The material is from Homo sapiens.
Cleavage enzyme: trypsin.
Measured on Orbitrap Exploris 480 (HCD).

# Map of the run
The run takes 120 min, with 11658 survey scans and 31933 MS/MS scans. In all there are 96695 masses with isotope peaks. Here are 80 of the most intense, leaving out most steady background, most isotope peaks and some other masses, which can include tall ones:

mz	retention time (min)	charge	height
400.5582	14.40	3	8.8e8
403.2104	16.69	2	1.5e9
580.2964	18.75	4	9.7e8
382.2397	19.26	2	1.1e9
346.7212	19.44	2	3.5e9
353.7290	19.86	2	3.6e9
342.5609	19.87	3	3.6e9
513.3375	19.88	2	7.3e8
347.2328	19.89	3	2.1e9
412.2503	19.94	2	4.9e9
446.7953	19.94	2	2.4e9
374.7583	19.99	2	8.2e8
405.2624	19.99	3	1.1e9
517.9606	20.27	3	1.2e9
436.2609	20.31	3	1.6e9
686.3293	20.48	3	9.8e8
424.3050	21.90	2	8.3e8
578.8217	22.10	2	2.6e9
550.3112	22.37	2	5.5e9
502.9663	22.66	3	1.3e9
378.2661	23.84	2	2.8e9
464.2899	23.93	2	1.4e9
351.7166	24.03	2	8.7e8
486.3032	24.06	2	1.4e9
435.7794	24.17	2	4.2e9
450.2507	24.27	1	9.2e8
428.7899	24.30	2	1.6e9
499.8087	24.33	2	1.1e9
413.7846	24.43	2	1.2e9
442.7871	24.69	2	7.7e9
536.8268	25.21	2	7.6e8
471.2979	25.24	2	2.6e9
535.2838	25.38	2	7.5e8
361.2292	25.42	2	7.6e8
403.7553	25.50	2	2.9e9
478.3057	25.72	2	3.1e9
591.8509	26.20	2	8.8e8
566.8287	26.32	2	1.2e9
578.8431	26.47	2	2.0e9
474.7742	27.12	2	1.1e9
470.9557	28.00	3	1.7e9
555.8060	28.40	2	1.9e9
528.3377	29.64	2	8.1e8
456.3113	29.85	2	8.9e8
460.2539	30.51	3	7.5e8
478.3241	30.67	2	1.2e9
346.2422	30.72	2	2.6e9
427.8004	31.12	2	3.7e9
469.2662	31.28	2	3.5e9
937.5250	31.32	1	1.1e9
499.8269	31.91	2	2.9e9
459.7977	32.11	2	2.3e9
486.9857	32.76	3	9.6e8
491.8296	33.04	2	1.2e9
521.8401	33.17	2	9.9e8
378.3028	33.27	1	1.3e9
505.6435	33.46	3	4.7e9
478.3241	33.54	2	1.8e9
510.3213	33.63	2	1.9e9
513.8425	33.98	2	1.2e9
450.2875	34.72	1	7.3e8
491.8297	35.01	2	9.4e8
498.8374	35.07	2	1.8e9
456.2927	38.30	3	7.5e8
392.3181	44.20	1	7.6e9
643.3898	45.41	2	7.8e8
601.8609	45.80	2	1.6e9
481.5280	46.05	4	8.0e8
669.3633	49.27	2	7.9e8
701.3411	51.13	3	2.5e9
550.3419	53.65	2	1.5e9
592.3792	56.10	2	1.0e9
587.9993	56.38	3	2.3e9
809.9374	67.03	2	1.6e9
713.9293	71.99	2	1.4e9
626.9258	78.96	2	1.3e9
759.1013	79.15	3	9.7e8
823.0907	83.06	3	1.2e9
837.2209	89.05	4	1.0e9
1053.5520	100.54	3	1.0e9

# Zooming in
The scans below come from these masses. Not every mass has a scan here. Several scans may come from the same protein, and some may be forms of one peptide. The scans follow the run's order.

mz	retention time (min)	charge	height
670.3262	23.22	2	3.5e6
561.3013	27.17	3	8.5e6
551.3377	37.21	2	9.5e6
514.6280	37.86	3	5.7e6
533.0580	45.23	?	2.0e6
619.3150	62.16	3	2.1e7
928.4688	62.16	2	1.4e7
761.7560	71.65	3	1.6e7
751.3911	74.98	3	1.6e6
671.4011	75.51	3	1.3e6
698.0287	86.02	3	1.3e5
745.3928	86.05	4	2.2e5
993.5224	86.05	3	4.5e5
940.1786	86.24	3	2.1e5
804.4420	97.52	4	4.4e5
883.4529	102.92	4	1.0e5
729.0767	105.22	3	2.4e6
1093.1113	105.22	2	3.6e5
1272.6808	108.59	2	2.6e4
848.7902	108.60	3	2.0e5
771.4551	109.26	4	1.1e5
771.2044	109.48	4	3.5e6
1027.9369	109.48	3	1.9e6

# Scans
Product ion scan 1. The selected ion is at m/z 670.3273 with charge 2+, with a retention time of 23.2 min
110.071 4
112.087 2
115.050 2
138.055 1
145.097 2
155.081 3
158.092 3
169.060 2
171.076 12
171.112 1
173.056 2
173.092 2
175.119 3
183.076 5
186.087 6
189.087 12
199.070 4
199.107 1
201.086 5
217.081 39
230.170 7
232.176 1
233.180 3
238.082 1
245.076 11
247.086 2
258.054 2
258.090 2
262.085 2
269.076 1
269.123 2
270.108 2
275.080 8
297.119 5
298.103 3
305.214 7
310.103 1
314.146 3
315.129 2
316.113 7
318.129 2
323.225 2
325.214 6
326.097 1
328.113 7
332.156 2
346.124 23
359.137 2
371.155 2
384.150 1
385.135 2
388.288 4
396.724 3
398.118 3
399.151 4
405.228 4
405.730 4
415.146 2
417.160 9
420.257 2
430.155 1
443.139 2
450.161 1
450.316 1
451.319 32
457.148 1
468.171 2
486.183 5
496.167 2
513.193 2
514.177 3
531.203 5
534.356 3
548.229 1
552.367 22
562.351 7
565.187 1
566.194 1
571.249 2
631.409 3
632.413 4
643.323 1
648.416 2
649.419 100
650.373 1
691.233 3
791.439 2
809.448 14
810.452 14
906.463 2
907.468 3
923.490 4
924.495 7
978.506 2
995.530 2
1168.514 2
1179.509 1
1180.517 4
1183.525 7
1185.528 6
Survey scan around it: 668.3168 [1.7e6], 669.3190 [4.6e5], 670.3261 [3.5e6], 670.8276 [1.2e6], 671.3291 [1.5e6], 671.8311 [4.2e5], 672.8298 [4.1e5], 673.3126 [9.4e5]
Sequence: TDEANC[Carbamidomethyl]PTK[TMTpro]
ID confidence: 0.99
Annotated peaks:
158.092,int. AN-CO
171.112,int. PT-CO
173.092,int. EA-CO
183.076,int. EA-H2O
186.087,int. AN
189.087,a2+
199.070,b2-H2O+
199.107,int. PT
201.086,int. EA
217.081,b2+
245.076,int. DE
247.086,int. NC[Carbamidomethyl]-CO
258.090,int. C[Carbamidomethyl]P
275.080,int. NC[Carbamidomethyl]
297.119,int. EAN-H2O
298.103,int. DEA-H2O
305.214,tag ion
315.129,int. EAN
316.113,int. DEA
318.129,a3+
328.113,b3-H2O+
346.124,b3+
359.137,int. C[Carbamidomethyl]PT
399.151,b4-H2O+
405.228,y4++
417.160,b4+
430.155,int. DEAN
451.319,y1+
513.193,b5-H2O+
514.177,b5-NH3+
531.203,b5+
534.356,y2-H2O+
552.367,y2+
631.409,y3-H2O+
649.419,y3+
691.233,b6+
791.439,y4-H2O+
809.448,y4+
810.452,y4+ 13C
906.463,y5-NH3+
923.490,y5+

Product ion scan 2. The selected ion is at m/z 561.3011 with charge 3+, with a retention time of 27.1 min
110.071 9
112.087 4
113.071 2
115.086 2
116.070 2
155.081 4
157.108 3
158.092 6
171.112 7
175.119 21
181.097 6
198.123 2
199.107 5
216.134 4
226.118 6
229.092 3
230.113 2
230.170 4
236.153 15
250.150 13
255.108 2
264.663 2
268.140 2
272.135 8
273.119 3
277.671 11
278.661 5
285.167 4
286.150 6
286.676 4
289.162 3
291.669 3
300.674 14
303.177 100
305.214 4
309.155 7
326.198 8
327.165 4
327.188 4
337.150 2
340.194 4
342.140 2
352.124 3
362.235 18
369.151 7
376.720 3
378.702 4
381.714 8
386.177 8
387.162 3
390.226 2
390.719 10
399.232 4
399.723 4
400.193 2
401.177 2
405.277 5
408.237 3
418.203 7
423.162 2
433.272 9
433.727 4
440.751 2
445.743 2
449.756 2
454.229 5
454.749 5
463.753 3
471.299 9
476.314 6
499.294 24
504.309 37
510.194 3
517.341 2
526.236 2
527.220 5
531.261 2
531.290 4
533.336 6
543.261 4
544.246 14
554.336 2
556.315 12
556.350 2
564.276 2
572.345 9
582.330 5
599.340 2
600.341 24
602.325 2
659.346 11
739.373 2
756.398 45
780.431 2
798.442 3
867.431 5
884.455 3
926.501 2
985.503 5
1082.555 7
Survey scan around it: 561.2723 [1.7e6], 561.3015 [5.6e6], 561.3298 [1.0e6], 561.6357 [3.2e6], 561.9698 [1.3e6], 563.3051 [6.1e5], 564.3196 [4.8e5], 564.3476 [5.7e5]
Sequence: [TMTpro]-GHTPTQPGALN[Deamidated]QR
ID confidence: 0.99
Annotated peaks:
110.071,immonium H
112.087,immonium R-NH3
155.081,int. PG
157.108,y1-H2O+
158.092,y1-NH3+
171.112,int. TP-CO
175.119,y1+
181.097,int. TP-H2O
198.123,int. QP-CO
199.107,int. TP
226.118,int. QP
230.113,int. TQ
250.150,b2++
285.167,y2-H2O+
286.150,y2-NH3+
291.669,b3-H2O++
300.674,b3++
303.177,y2+
305.214,tag ion
309.155,int. PTQ-H2O
327.165,int. PTQ
340.194,b4-H2O++
362.235,b1+
378.702,y7++
390.719,b5-H2O++
399.723,b5++
400.193,y3-H2O+
401.177,y3-NH3+
418.203,y3+
454.229,int. PGALN[Deamidated]
454.749,b6-H2O++
463.753,b6++
471.299,a2+
499.294,b2+
531.290,y4+
572.345,a3+
582.330,b3-H2O+
600.341,b3+
602.325,y5+
659.346,y6+
739.373,y7-NH3+
756.398,y7+
780.431,b5-H2O+
798.442,b5+
867.431,y8-NH3+
884.455,y8+
926.501,b6+
985.503,y9+
1082.555,y10+

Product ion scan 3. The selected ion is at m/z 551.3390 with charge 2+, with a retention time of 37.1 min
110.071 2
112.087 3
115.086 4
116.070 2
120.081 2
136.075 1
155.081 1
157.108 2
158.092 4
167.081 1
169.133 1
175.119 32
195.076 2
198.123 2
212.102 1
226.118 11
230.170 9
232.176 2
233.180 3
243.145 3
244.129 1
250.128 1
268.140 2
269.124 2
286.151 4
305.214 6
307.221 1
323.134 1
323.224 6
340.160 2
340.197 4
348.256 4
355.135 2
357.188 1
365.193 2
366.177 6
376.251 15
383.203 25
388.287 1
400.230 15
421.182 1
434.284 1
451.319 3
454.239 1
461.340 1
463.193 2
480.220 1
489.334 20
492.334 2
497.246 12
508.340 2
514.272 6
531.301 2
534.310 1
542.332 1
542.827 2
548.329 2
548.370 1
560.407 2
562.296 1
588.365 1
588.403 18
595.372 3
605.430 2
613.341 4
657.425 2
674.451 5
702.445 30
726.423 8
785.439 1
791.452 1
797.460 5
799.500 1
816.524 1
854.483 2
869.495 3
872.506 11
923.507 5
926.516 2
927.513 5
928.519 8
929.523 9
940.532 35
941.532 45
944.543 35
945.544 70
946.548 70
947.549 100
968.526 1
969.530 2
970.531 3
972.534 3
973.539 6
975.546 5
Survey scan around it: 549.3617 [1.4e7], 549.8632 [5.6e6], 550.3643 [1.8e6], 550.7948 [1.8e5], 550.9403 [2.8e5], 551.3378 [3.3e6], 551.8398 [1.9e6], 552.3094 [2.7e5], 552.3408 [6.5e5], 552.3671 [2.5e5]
Sequence: [TMTpro]-ALVNPQR
ID confidence: 0.99
Annotated peaks:
112.087,immonium R-NH3
157.108,y1-H2O+
158.092,y1-NH3+
175.119,y1+
286.151,y2-NH3+
305.214,tag ion
340.160,int. NPQ
348.256,a1+
376.251,b1+
383.203,y3-NH3+
400.230,y3+
461.340,a2+
489.334,b2+
497.246,y4-NH3+
514.272,y4+
542.332,precursor-H2O++
542.827,precursor-NH3++
560.407,a3+
588.403,b3+
613.341,y5+
674.451,a4+
702.445,b4+
726.423,y6+
799.500,b5+

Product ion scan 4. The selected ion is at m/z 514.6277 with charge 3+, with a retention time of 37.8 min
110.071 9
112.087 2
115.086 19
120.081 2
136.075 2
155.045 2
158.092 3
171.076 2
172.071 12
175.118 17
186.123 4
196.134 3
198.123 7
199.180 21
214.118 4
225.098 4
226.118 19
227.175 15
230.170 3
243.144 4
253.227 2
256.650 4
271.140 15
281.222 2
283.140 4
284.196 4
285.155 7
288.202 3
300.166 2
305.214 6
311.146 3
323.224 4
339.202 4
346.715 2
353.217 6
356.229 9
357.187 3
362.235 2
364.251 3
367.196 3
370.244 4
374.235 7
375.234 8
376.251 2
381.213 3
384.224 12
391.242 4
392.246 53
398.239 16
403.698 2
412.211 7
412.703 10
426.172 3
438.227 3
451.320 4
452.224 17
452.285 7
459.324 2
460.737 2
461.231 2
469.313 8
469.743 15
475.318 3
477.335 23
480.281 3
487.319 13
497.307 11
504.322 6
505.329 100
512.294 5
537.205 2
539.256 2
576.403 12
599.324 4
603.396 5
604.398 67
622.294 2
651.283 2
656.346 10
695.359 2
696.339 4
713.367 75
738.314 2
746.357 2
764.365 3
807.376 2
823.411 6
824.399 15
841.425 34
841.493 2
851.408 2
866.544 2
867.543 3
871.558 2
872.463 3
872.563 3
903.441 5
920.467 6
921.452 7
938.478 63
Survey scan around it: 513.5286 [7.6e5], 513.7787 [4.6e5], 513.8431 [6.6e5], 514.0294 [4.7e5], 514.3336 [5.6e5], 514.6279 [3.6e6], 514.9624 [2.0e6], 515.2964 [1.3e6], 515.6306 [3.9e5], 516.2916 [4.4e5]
Sequence: [TMTpro]-SIVPQGGSHSLR
ID confidence: 0.99
Annotated peaks:
110.071,immonium H
112.087,immonium R-NH3
158.092,y1-NH3+
175.118,y1+
198.123,int. PQ-CO
225.098,int. SH
226.118,int. PQ
256.650,y4++
283.140,int. PQG
288.202,y2+
300.166,y5++
305.214,tag ion
357.187,y7++
364.251,a1+
375.234,y3+
392.246,b1+
412.211,y8-H2O++
412.703,y8-NH3++
460.737,y9-H2O++
461.231,y9-NH3++
469.743,y9++
477.335,a2+
487.319,b2-H2O+
505.329,b2+
512.294,y4+
576.403,a3+
599.324,y5+
604.398,b3+
656.346,y6+
695.359,y7-H2O+
696.339,y7-NH3+
713.367,y7+
823.411,y8-H2O+
824.399,y8-NH3+
841.425,y8+
920.467,y9-H2O+
921.452,y9-NH3+
938.478,y9+

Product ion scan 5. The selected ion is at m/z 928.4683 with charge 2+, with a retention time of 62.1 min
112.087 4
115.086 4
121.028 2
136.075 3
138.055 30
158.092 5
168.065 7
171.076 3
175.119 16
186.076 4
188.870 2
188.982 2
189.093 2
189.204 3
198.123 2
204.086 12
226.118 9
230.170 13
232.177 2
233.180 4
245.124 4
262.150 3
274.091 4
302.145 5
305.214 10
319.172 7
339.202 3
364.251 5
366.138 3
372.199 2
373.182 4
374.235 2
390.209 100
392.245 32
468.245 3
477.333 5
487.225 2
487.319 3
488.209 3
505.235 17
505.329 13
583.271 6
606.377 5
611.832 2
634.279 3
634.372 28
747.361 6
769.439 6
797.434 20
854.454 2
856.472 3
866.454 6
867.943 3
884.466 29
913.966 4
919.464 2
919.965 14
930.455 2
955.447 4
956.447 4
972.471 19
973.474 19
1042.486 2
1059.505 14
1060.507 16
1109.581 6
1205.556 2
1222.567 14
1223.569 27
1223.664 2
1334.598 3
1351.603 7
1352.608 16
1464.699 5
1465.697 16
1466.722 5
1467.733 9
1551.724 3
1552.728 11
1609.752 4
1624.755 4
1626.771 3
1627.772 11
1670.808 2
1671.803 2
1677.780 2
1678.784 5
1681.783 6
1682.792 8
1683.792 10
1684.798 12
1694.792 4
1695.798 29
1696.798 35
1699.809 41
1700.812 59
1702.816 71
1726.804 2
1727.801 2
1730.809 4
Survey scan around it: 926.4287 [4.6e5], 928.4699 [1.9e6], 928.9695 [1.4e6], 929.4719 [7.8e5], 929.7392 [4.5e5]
Sequence: [TMTpro]-SIEYSPQLEDAGSR
ID confidence: 0.99
Annotated peaks:
112.087,immonium R-NH3
136.075,immonium Y
158.092,y1-NH3+
175.119,y1+
198.123,int. PQ-CO
226.118,int. PQ
245.124,y2-NH3+
262.150,y2+
302.145,y3-NH3+
305.214,tag ion
319.172,y3+
339.202,int. PQL
364.251,a1+
372.199,y4-H2O+
373.182,y4-NH3+
390.209,y4+
392.245,b1+
468.245,int. PQLE
477.333,a2+
487.225,y5-H2O+
487.319,b2-H2O+
488.209,y5-NH3+
505.235,y5+
505.329,b2+
583.271,int. PQLED
606.377,a3+
634.279,y6+
634.372,b3+
747.361,y7+
769.439,a4+
797.434,b4+
856.472,a5+
866.454,b5-H2O+
884.466,b5+
919.464,precursor-H2O++
955.447,y9-NH3+
956.447,y9-NH3+ 13C
972.471,y9+
973.474,y9+ 13C
1042.486,y10-NH3+
1059.505,y10+
1060.507,y10+ 13C
1109.581,b7+
1222.567,y11+
1351.603,y12+
1464.699,y13+
1466.722,b10+

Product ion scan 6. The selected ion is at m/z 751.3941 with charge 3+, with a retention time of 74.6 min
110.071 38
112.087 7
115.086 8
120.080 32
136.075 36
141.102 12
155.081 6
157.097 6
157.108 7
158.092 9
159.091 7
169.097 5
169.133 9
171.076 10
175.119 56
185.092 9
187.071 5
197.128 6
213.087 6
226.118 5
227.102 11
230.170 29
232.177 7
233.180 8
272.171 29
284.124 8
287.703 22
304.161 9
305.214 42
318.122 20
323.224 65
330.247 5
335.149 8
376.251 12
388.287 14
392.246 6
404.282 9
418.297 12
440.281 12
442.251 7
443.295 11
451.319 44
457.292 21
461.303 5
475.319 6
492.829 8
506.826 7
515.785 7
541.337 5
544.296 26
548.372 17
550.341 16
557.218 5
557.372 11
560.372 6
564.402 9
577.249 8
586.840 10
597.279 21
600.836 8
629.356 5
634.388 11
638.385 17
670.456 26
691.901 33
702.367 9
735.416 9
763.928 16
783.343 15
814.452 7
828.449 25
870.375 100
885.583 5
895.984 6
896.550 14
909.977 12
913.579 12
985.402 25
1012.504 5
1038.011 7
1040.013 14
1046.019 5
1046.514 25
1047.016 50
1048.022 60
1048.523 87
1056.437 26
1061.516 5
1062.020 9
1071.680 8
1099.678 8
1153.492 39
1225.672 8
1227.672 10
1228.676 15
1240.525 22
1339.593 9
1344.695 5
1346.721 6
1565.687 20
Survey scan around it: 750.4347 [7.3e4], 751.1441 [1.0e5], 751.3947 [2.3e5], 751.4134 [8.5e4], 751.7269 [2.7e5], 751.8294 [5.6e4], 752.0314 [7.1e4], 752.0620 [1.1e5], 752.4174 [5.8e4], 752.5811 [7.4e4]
Sequence: [TMTpro]-LRLPQ[Deamidated]VSPADSGEYVC[Carbamidomethyl]R
ID confidence: 0.98
Annotated peaks:
112.087,immonium R-NH3
136.075,immonium Y
141.102,int. PA-CO
157.097,int. SP-CO
157.108,y1-H2O+
158.092,y1-NH3+
169.097,int. PA
175.119,y1+
185.092,int. SP
187.071,int. AD
227.102,int. PQ[Deamidated]
284.124,int. PAD
287.703,b2++
305.214,tag ion
318.122,y2-NH3+
335.149,y2+
418.297,b1+
457.292,b5++
506.826,b6++
541.337,b7-H2O++
550.341,b7++
557.218,int. PADSGE
557.372,b2-NH3+
577.249,y10++
597.279,y4+
634.388,b9++
670.456,b3-NH3+
691.901,b10++
735.416,b11++
763.928,b12++
783.343,y6+
828.449,b13++
870.375,y7+
885.583,a5+
896.550,b5-NH3+
909.977,b14++
913.579,b5+
985.402,y8+
1056.437,y9+
1071.680,a7+
1099.678,b7+
1153.492,y10+
1240.525,y11+
1339.593,y12+
1565.687,y14+

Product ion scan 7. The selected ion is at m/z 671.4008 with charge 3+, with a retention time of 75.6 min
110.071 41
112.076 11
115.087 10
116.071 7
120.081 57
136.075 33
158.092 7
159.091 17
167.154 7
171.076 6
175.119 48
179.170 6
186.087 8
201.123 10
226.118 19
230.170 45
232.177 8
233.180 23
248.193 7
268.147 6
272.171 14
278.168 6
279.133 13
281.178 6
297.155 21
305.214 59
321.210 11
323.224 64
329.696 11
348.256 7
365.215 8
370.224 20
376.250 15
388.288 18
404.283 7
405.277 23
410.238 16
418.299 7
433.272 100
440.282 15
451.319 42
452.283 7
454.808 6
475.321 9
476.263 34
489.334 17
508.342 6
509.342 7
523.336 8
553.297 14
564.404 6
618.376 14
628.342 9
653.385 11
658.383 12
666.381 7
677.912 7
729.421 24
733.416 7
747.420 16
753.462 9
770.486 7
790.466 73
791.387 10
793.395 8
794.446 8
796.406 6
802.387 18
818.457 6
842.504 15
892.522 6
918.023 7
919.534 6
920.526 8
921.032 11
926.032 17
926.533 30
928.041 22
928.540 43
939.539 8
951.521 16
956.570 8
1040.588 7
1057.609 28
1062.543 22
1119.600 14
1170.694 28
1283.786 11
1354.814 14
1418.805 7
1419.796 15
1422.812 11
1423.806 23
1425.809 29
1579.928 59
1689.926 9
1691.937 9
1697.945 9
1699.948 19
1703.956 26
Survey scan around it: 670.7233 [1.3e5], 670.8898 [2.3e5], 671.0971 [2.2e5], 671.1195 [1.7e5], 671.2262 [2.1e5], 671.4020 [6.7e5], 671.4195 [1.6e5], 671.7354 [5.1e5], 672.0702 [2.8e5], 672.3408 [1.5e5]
Sequence: [TMTpro]-QPQAIITWYK[TMTpro]R
ID confidence: 0.99
Annotated peaks:
136.075,immonium Y
158.092,y1-NH3+
159.091,immonium W
175.119,y1+
297.155,int. PQA
305.214,tag ion
405.277,a1+
410.238,int. PQAI
433.272,b1+
658.383,b3+
677.912,y8++
729.421,b4+
753.462,y3-NH3+
770.486,y3+
790.466,y10++
842.504,b5+
939.539,y4-NH3+
956.570,y4+
1040.588,y5-NH3+
1057.609,y5+
1170.694,y6+
1283.786,y7+
1354.814,y8+
1579.928,y10+

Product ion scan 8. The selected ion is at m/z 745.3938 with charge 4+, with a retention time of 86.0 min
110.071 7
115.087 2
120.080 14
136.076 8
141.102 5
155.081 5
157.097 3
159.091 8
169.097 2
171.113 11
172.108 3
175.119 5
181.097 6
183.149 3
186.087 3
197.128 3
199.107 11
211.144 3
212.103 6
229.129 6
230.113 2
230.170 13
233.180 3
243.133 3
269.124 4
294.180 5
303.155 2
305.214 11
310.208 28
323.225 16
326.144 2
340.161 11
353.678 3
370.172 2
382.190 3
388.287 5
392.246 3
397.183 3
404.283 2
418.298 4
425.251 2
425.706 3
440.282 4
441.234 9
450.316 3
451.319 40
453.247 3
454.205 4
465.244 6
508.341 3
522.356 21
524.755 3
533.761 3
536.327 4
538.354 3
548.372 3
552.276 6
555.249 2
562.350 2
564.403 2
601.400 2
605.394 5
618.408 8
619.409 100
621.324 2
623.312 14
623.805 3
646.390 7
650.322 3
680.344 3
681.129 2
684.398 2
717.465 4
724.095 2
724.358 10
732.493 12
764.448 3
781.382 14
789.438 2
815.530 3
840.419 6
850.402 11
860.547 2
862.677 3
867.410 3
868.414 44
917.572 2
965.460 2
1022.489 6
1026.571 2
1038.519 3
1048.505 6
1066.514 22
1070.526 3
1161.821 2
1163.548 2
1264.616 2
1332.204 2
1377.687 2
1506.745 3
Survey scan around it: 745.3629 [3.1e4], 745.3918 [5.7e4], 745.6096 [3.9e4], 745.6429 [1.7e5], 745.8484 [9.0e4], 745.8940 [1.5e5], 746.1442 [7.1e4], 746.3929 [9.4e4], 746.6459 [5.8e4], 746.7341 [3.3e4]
Sequence: [TMTpro]-C[Carbamidomethyl]SATGSPTPTLEWTGGPGGQLPAK[TMTpro]
ID confidence: 0.99
Annotated peaks:
141.102,int. PA-CO
155.081,int. GP
159.091,immonium W
169.097,int. PA
171.113,int. PT-CO
181.097,int. PT-H2O
183.149,int. LP-CO
186.087,int. GQ
199.107,int. PT
211.144,int. LP
212.103,int. GGP
230.113,int. ATG
243.133,int. LE
269.124,int. GGPG
305.214,tag ion
310.208,y3++
340.161,int. PGGQ
441.234,int. PTLE
451.319,y1+
453.247,int. PGGQL
465.244,b1+
522.356,y2+
536.327,y8++
552.276,b2+
601.400,y3-H2O+
619.409,y3+
623.312,b3+
724.358,b4+
732.493,y4+
781.382,b5+
840.419,a6+
850.402,b6-H2O+
860.547,y5+
868.414,b6+
917.572,y6+
965.460,b7+
1038.519,a8+
1048.505,b8-H2O+
1066.514,b8+
1264.616,b10+
1377.687,b11+
1506.745,b12+

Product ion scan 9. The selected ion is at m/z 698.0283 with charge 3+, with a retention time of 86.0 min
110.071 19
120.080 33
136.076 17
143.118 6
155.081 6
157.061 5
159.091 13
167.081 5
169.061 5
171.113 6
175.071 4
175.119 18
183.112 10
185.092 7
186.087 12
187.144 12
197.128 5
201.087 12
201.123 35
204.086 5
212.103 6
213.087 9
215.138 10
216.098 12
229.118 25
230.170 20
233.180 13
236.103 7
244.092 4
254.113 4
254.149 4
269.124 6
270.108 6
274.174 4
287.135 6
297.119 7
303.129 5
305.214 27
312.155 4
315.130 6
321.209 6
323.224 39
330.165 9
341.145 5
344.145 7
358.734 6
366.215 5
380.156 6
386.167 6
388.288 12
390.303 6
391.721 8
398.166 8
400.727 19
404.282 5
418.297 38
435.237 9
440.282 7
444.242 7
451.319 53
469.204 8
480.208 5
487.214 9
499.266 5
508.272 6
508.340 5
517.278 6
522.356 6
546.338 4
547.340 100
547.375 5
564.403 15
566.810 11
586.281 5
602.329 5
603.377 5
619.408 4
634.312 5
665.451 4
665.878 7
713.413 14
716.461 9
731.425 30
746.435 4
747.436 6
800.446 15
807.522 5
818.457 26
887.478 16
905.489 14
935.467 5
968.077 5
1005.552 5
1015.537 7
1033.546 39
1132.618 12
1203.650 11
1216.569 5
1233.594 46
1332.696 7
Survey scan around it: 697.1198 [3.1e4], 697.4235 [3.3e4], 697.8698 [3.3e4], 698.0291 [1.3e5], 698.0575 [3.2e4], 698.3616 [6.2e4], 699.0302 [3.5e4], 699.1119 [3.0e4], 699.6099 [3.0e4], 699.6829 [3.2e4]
Sequence: [TMTpro]-IEPSSSQVAEGQTLDLN
ID confidence: 0.99
Annotated peaks:
229.118,y2-NH3+
269.124,int. GQT-H2O
287.135,int. GQT
297.119,int. EGQ-H2O
303.129,int. SSQ
305.214,tag ion
312.155,int. TLD-H2O
315.130,int. EGQ
330.165,int. TLD
344.145,y3-NH3+
386.167,int. AEGQ
390.303,a1+
418.297,b1+
487.214,int. PSSSQ
547.340,b2+
586.281,int. PSSSQV
713.413,b4-H2O+
731.425,b4+
800.446,b5-H2O+
818.457,b5+
887.478,b6-H2O+
905.489,b6+
1005.552,a7+
1015.537,b7-H2O+
1033.546,b7+
1132.618,b8+
1203.650,b9+
1332.696,b10+

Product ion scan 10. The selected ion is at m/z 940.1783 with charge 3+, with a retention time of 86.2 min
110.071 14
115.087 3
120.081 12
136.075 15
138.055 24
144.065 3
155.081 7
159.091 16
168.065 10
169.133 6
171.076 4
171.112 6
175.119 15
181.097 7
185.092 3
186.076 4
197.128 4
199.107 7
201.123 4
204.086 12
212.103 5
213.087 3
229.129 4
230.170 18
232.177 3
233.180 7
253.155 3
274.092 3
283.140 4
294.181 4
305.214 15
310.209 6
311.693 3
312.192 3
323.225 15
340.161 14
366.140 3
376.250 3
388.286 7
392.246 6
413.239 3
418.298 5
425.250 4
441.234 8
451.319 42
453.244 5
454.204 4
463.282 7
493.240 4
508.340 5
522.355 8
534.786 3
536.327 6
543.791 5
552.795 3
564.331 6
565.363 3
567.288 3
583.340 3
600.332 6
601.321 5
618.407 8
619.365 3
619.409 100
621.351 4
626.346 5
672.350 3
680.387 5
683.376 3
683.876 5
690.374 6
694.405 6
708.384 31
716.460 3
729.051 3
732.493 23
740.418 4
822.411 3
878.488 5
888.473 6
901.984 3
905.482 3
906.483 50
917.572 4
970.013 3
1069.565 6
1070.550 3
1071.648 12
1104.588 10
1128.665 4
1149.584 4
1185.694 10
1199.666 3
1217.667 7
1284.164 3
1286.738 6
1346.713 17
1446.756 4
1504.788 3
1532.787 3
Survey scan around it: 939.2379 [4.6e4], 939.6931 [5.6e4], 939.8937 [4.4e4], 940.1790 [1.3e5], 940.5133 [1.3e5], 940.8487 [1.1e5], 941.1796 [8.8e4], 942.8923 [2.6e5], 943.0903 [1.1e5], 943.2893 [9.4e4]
Compared with scan 8, this peptide measures about 160.03 Da lighter. The peaks in common include scan 8's y1+, y2+, y3+, y3++, y4+, y6+ and y8++. Shifted by that mass: that scan's b2+ to 392.246 (b1+ here), b3+ to 463.282 (b2+ here), b4+ to 564.331 (b3+ here), b5+ to 621.351 (b4+ here), b6+ to 708.384 (b5+ here).
Sequence: [TMTpro]-SATGSPTPTLEWTGGPGGQLPAK[TMTpro]
ID confidence: 0.99
Annotated peaks:
155.081,int. GP
159.091,immonium W
171.112,int. PT-CO
181.097,int. PT-H2O
185.092,int. SP
199.107,int. PT
212.103,int. GGP
294.181,int. PTL-H2O
305.214,tag ion
310.209,y3++
312.192,int. PTL
340.161,int. PGGQ
392.246,b1+
413.239,int. TPTL
441.234,int. PTLE
451.319,y1+
453.244,int. PGGQL
463.282,b2+
522.355,y2+
536.327,y8++
564.331,b3+
619.409,y3+
621.351,b4+
680.387,a5+
690.374,b5-H2O+
708.384,b5+
732.493,y4+
878.488,a7+
888.473,b7-H2O+
906.483,b7+
917.572,y6+
1071.648,y8+
1104.588,b9+
1128.665,y9+
1185.694,y10+
1199.666,b10-H2O+
1217.667,b10+
1286.738,y11+
1346.713,b11+
1504.788,a12+
1532.787,b12+

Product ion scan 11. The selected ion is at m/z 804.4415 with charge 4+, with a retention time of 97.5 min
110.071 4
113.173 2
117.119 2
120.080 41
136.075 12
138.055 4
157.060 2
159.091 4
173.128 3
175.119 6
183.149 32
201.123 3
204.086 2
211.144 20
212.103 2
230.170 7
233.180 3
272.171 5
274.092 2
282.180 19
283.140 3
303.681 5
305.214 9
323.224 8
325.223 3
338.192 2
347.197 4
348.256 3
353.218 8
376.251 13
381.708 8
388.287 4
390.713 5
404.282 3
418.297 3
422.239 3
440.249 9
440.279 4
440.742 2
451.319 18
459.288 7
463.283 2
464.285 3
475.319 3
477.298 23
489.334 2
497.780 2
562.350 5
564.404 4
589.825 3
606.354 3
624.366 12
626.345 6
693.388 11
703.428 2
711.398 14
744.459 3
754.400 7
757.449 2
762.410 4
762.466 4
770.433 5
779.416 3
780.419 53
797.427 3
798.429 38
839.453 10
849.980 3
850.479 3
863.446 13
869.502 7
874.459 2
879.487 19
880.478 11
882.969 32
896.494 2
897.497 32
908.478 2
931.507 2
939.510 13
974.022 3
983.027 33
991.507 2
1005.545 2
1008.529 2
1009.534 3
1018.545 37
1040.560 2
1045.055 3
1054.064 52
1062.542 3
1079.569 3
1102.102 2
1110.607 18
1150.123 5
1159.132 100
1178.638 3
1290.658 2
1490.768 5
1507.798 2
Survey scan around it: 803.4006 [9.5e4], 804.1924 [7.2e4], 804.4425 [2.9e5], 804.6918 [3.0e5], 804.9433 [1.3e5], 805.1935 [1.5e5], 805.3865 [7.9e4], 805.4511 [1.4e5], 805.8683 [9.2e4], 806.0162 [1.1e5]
Sequence: [TMTpro]-ATFSSVPLAASISAVSLEVAQPGPSNRPR picked at isotope +1
ID confidence: 0.99
Annotated peaks:
120.080,immonium F
173.128,int. SI-CO
175.119,y1+
183.149,int. PL-CO
201.123,int. SI
211.144,int. PL
272.171,y2+
282.180,int. PLA
283.140,int. QPG
305.214,tag ion
348.256,a1+
353.218,int. PLAA
376.251,b1+
440.249,int. PLAAS
440.742,y8++
459.288,b2-H2O+
477.298,b2+
589.825,y11++
606.354,b3-H2O+
624.366,b3+
693.388,b4-H2O+
711.398,b4+
754.400,y14++
770.433,a5+
780.419,b5-H2O+
798.429,b5+
839.453,y16++
863.446,y8-NH3+
869.502,a6+
874.459,y17-NH3++
879.487,b6-H2O+
880.478,y8+
882.969,y17++
897.497,b6+
939.510,y18++
974.022,y19-H2O++
983.027,y19++
991.507,y9-NH3+
1008.529,y9+
1009.534,y20-H2O++
1018.545,y20++
1045.055,y21-H2O++
1054.064,y21++
1062.542,y10-NH3+
1079.569,y10+
1102.102,y22-NH3++
1110.607,y22++
1150.123,y23-H2O++
1159.132,y23++
1178.638,y11+
1290.658,y12-NH3+
1490.768,y14-NH3+
1507.798,y14+

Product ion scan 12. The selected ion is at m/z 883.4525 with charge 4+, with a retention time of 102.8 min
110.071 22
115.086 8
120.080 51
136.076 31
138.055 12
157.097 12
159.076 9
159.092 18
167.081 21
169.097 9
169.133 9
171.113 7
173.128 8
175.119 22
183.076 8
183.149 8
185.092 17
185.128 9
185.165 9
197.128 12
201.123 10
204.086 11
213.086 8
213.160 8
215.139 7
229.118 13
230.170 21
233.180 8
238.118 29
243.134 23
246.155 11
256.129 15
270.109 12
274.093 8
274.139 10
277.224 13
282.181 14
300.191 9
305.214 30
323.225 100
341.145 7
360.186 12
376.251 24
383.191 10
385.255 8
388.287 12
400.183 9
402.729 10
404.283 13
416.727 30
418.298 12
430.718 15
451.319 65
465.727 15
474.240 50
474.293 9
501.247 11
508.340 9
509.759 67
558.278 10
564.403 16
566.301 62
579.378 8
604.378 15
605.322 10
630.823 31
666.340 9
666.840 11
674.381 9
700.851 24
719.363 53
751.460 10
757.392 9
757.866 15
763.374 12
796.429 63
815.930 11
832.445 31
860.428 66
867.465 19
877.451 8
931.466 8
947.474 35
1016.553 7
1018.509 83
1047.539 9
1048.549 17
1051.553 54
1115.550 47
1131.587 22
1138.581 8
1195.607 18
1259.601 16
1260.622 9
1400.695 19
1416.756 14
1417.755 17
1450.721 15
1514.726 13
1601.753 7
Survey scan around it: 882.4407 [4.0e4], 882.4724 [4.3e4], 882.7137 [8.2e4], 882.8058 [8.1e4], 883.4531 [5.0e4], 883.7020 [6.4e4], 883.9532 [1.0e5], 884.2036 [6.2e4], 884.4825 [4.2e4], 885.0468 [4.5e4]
Sequence: [TMTpro]-AN[Deamidated]NNIDALEASIVISVSPSAGSPSAPGSSM[Oxidation]PIR
ID confidence: 0.45
Runners-up: [TMTpro]-ANN[Deamidated]NIDALEASIVISVSPSAGSPSAPGSSM[Oxidation]PIR (prob. 0.45); [TMTpro]-AN[Deamidated]NNIDALEASIVISVSPSAGSPSAP[Oxidation]GSSMPIR (prob. 0.05)
Annotated peaks (first sequence):
175.119,y1+
238.118,int. PSA-H2O
256.129,int. PSA
274.139,int. SVS
282.181,int. SIV-H2O
300.191,int. SIV
305.214,tag ion
376.251,b1+
385.255,y3+
400.183,int. PSAGS
430.718,y8++
558.278,y11++
605.322,b3+
719.363,b4+
757.866,y16++
763.374,y7+
796.429,y8-CH4SO+
832.445,b5+
860.428,y8+
867.465,y9-CH4SO+
931.466,y9+
947.474,b6+
1018.509,b7+
1051.553,y11-CH4SO+
1115.550,y11+
1131.587,b8+
1138.581,y12-CH4SO+
1195.607,y13-CH4SO+
1259.601,y13+
1400.695,b11-H2O+
1450.721,y16-CH4SO+
1514.726,y16+
1601.753,y17+

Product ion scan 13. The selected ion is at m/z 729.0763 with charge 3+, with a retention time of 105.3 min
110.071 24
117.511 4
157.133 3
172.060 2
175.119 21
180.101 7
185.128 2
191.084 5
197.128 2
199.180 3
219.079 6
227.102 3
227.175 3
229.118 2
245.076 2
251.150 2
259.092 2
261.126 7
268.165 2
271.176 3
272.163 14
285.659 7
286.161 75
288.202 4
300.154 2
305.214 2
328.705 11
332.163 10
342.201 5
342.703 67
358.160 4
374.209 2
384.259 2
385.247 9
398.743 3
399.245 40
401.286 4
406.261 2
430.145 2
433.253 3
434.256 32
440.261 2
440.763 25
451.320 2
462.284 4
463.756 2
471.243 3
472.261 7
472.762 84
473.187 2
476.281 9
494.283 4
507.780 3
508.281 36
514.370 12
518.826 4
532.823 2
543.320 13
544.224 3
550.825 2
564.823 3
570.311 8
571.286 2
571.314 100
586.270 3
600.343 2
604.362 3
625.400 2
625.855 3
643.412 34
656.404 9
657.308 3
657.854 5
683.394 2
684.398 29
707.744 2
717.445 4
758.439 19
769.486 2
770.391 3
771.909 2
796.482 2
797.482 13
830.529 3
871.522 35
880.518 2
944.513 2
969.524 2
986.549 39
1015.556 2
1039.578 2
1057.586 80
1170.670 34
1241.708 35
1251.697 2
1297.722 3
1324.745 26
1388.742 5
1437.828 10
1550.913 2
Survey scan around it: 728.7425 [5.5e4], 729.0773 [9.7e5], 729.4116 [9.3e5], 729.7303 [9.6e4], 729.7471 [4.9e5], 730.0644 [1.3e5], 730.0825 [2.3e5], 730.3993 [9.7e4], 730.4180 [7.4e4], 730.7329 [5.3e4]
Sequence: [TMTpro]-EHLLM[Oxidation]ALADLDELLIR
ID confidence: 0.99
Annotated peaks:
110.071,immonium H
157.133,int. AL-CO
175.119,y1+
185.128,int. AL
191.084,int. M[Oxidation]A-CO
199.180,int. LL-CO
219.079,int. M[Oxidation]A
227.175,int. LL
229.118,int. DL
245.076,int. DE
251.150,int. HL
261.126,int. LM[Oxidation]
271.176,y2-NH3+
286.161,b2++
288.202,y2+
300.154,int. LAD
305.214,tag ion
332.163,int. LM[Oxidation]A
342.703,b3++
358.160,int. LDE
374.209,int. LLM[Oxidation]
384.259,y3-NH3+
399.245,b4++
401.286,y3+
406.261,a1+
434.256,b1+
463.756,b5-H2O++
471.243,int. LDEL
472.762,b5++
473.187,int. DLDE
508.281,b6++
514.370,y4+
543.320,a2+
564.823,b7++
571.314,b2+
600.343,b8++
625.400,y5-H2O+
643.412,y5+
656.404,a3+
657.854,b9++
684.398,b3+
707.744,precursor-CH4SO+++
758.439,y6+
769.486,a4+
771.909,b11++
797.482,b4+
871.522,y7+
880.518,b5-CH4SO+
944.513,b5+
969.524,y8-NH3+
986.549,y8+
1015.556,b6+
1039.578,y9-H2O+
1057.586,y9+
1170.670,y10+
1241.708,y11+
1324.745,y12-CH4SO+
1388.742,y12+
1437.828,y13-CH4SO+
1550.913,y14-CH4SO+

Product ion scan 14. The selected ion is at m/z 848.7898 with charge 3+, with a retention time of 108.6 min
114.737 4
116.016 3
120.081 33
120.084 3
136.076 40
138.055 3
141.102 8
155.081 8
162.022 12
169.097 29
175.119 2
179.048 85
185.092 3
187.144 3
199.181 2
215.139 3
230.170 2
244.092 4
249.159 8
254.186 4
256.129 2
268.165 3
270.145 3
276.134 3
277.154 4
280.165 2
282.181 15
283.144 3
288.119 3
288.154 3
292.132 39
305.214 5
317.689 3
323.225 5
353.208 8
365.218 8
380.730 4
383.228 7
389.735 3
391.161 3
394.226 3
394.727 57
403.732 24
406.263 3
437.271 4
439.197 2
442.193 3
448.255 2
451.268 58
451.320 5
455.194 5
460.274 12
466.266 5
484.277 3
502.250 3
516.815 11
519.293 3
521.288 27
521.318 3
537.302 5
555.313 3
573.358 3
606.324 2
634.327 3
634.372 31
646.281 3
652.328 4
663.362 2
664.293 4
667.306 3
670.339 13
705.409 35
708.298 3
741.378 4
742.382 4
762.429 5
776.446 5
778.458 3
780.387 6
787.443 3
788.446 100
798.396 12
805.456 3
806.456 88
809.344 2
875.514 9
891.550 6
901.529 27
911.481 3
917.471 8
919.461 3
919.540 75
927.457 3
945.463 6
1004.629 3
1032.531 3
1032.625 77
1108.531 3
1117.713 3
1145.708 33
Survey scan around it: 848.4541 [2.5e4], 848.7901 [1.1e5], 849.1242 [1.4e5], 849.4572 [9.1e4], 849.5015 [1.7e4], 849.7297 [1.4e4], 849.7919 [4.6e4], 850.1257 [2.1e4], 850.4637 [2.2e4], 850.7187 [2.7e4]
Sequence: [TMTpro]-TDIATLLIPAITTADAGFYLC[Carbamidomethyl]
ID confidence: 0.99
Annotated peaks:
120.081,immonium F
136.076,immonium Y
141.102,int. PA-CO
169.097,int. PA
179.048,y1+
187.144,int. TL-CO
215.139,int. TL
244.092,int. DAG
249.159,int. YL-CO
276.134,int. AGF
277.154,int. YL
282.181,int. IPA
288.119,int. TAD
292.132,y2+
305.214,tag ion
383.228,int. PAIT
391.161,int. DAGF
406.263,b1+
439.197,int. AGFY
455.194,y3+
484.277,int. PAITT
521.288,b2+
555.313,int. PAITTA
634.372,b3+
705.409,b4+
778.458,a5+
788.446,b5-H2O+
806.456,b5+
891.550,a6+
901.529,b6-H2O+
919.540,b6+
1004.629,a7+
1032.625,b7+
1117.713,a8+
1145.708,b8+

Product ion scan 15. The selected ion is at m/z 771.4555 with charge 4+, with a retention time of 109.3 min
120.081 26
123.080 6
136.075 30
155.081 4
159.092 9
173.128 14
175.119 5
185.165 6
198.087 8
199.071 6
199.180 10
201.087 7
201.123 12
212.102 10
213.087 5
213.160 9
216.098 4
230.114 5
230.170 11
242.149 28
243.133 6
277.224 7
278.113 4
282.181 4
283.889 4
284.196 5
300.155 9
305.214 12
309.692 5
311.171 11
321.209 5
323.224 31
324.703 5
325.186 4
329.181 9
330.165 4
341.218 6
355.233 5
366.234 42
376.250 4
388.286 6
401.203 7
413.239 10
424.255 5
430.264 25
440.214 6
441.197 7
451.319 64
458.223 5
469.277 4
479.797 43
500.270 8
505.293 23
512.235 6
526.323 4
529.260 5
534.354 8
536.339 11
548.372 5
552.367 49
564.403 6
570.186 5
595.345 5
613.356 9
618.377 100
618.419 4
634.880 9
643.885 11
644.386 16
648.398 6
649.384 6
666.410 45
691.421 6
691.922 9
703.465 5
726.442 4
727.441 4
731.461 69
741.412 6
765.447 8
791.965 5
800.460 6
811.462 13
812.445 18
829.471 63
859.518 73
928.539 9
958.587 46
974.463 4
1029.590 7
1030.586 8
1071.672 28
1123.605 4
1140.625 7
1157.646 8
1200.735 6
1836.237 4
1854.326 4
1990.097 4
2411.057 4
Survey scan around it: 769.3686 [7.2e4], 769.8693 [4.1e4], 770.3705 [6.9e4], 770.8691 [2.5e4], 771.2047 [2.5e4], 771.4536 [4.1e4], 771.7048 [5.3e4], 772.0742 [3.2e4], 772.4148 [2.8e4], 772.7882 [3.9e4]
Sequence: [TMTpro]-AELLQVLQSLEAVLIQTVYNTK[TMTpro] picked at isotope +1
ID confidence: 0.99
Annotated peaks:
136.075,immonium Y
173.128,int. SL-CO
185.165,int. VL-CO
198.087,int. QS-H2O
201.087,int. EA
201.123,int. SL
212.102,int. QT-H2O
213.160,int. VL
216.098,int. QS
230.114,int. QT
242.149,int. LQ
243.133,int. EL
278.113,int. YN
284.196,int. AVL
300.155,int. EAV
305.214,tag ion
311.171,int. LQS-H2O
324.703,y3-H2O++
329.181,int. LQS
330.165,int. SLE
341.218,int. LQV
355.233,int. LLQ
376.250,b1+
401.203,int. SLEA
413.239,int. LEAV
451.319,y1+
458.223,int. QSLE
469.277,int. QVLQ
505.293,b2+
534.354,y2-H2O+
552.367,y2+
618.377,b3+
648.398,y3-H2O+
649.384,y3-NH3+
666.410,y3+
703.465,a4+
731.461,b4+
811.462,y4-H2O+
812.445,y4-NH3+
829.471,y4+
859.518,b5+
928.539,y5+
958.587,b6+
1029.590,y6+
1030.586,y6+ 13C
1071.672,b7+
1140.625,y7-NH3+
1157.646,y7+

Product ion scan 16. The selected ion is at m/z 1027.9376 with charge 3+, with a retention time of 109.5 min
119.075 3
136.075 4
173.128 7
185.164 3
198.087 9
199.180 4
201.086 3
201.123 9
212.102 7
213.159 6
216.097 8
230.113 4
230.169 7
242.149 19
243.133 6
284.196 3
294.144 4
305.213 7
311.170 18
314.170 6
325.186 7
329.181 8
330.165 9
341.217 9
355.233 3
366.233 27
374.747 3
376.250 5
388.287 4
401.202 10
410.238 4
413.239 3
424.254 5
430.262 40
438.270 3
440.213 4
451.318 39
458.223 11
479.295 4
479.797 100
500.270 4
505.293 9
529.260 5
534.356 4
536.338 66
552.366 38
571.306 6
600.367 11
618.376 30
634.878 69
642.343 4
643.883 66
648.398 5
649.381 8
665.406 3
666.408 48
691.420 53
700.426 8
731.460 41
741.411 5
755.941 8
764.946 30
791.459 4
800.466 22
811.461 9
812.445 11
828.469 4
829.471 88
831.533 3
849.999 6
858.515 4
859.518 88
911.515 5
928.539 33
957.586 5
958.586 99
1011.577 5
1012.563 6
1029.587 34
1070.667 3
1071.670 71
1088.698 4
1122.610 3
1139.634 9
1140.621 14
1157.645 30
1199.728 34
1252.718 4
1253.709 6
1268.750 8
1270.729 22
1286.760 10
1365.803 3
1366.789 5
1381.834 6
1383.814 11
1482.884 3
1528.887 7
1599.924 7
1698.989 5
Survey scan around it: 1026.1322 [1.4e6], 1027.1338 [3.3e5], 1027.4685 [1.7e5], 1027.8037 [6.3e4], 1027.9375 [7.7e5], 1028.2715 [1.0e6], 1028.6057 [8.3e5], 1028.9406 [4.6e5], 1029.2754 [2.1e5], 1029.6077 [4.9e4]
Sequence: [TMTpro]-AELLQVLQSLEAVLIQTVYNTK[TMTpro]
ID confidence: 0.99
Annotated peaks:
136.075,immonium Y
173.128,int. SL-CO
185.164,int. VL-CO
198.087,int. QS-H2O
201.086,int. EA
201.123,int. SL
212.102,int. QT-H2O
213.159,int. VL
216.097,int. QS
230.113,int. QT
242.149,int. LQ
243.133,int. EL
284.196,int. AVL
305.213,tag ion
311.170,int. LQS-H2O
314.170,int. LEA
329.181,int. LQS
330.165,int. SLE
341.217,int. LQV
355.233,int. LLQ
376.250,b1+
401.202,int. SLEA
413.239,int. LEAV
451.318,y1+
458.223,int. QSLE
505.293,b2+
534.356,y2-H2O+
552.366,y2+
600.367,b3-H2O+
618.376,b3+
648.398,y3-H2O+
649.381,y3-NH3+
666.408,y3+
731.460,b4+
811.461,y4-H2O+
812.445,y4-NH3+
829.471,y4+
859.518,b5+
911.515,y5-NH3+
928.539,y5+
958.586,b6+
1011.577,y6-H2O+
1012.563,y6-NH3+
1029.587,y6+
1071.670,b7+
1139.634,y7-H2O+
1140.621,y7-NH3+
1157.645,y7+
1199.728,b8+
1252.718,y8-H2O+
1253.709,y8-NH3+
1268.750,b9-H2O+
1270.729,y8+
1286.760,b9+
1365.803,y9-H2O+
1366.789,y9-NH3+
1381.834,b10-H2O+
1383.814,y9+
1482.884,y10+
1528.887,b11+
1599.924,b12+
1698.989,b13+

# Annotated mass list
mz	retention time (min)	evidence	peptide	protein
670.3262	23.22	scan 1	TDEANC[Carbamidomethyl]PTK[TMTpro]	HSPG2
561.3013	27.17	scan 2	[TMTpro]-GHTPTQPGALN[Deamidated]QR	HSPG2
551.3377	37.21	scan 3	[TMTpro]-ALVNPQR	HSPG2
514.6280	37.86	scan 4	[TMTpro]-SIVPQGGSHSLR	HSPG2
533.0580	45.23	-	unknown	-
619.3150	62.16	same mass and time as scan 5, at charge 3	[TMTpro]-SIEYSPQLEDAGSR	HSPG2
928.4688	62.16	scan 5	[TMTpro]-SIEYSPQLEDAGSR	HSPG2
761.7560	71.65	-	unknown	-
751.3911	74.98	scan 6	[TMTpro]-LRLPQ[Deamidated]VSPADSGEYVC[Carbamidomethyl]R	HSPG2
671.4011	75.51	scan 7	[TMTpro]-QPQAIITWYK[TMTpro]R	HSPG2
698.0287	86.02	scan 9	[TMTpro]-IEPSSSQVAEGQTLDLN	HSPG2
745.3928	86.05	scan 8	[TMTpro]-C[Carbamidomethyl]SATGSPTPTLEWTGGPGGQLPAK[TMTpro]	HSPG2
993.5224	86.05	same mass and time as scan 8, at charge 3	[TMTpro]-C[Carbamidomethyl]SATGSPTPTLEWTGGPGGQLPAK[TMTpro]	HSPG2
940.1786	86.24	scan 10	[TMTpro]-SATGSPTPTLEWTGGPGGQLPAK[TMTpro]	HSPG2
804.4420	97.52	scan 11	[TMTpro]-ATFSSVPLAASISAVSLEVAQPGPSNRPR picked at isotope +1	HSPG2
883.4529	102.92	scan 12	[TMTpro]-AN[Deamidated]NNIDALEASIVISVSPSAGSPSAPGSSM[Oxidation]PIR (site uncertain)	HSPG2
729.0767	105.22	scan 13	[TMTpro]-EHLLM[Oxidation]ALADLDELLIR	HSPG2
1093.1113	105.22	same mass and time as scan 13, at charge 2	[TMTpro]-EHLLM[Oxidation]ALADLDELLIR	HSPG2
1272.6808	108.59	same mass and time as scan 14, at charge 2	[TMTpro]-TDIATLLIPAITTADAGFYLC[Carbamidomethyl]	HSPG2
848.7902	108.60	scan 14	[TMTpro]-TDIATLLIPAITTADAGFYLC[Carbamidomethyl]	HSPG2
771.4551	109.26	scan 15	[TMTpro]-AELLQVLQSLEAVLIQTVYNTK[TMTpro] picked at isotope +1	HSPG2
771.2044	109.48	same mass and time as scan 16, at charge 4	[TMTpro]-AELLQVLQSLEAVLIQTVYNTK[TMTpro]	HSPG2
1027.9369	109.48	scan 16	[TMTpro]-AELLQVLQSLEAVLIQTVYNTK[TMTpro]	HSPG2

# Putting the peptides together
- Scans 1, 2, 3, 4, 5, 6, 7, 8, 9, 10, 11, 12, 13, 14, 15 and 16: 15 peptides of Basement membrane-specific heparan sulfate proteoglycan core protein (HSPG2, P98160). These scans cover residues 93-106, 354-362, 648-660, 680-701, 1357-1363, 1479-1523, 1686-1697, 1887-1910, 2005-2025, 2102-2118, 2345-2361, 2656-2666 and 2698-2730 of its 4391 residues.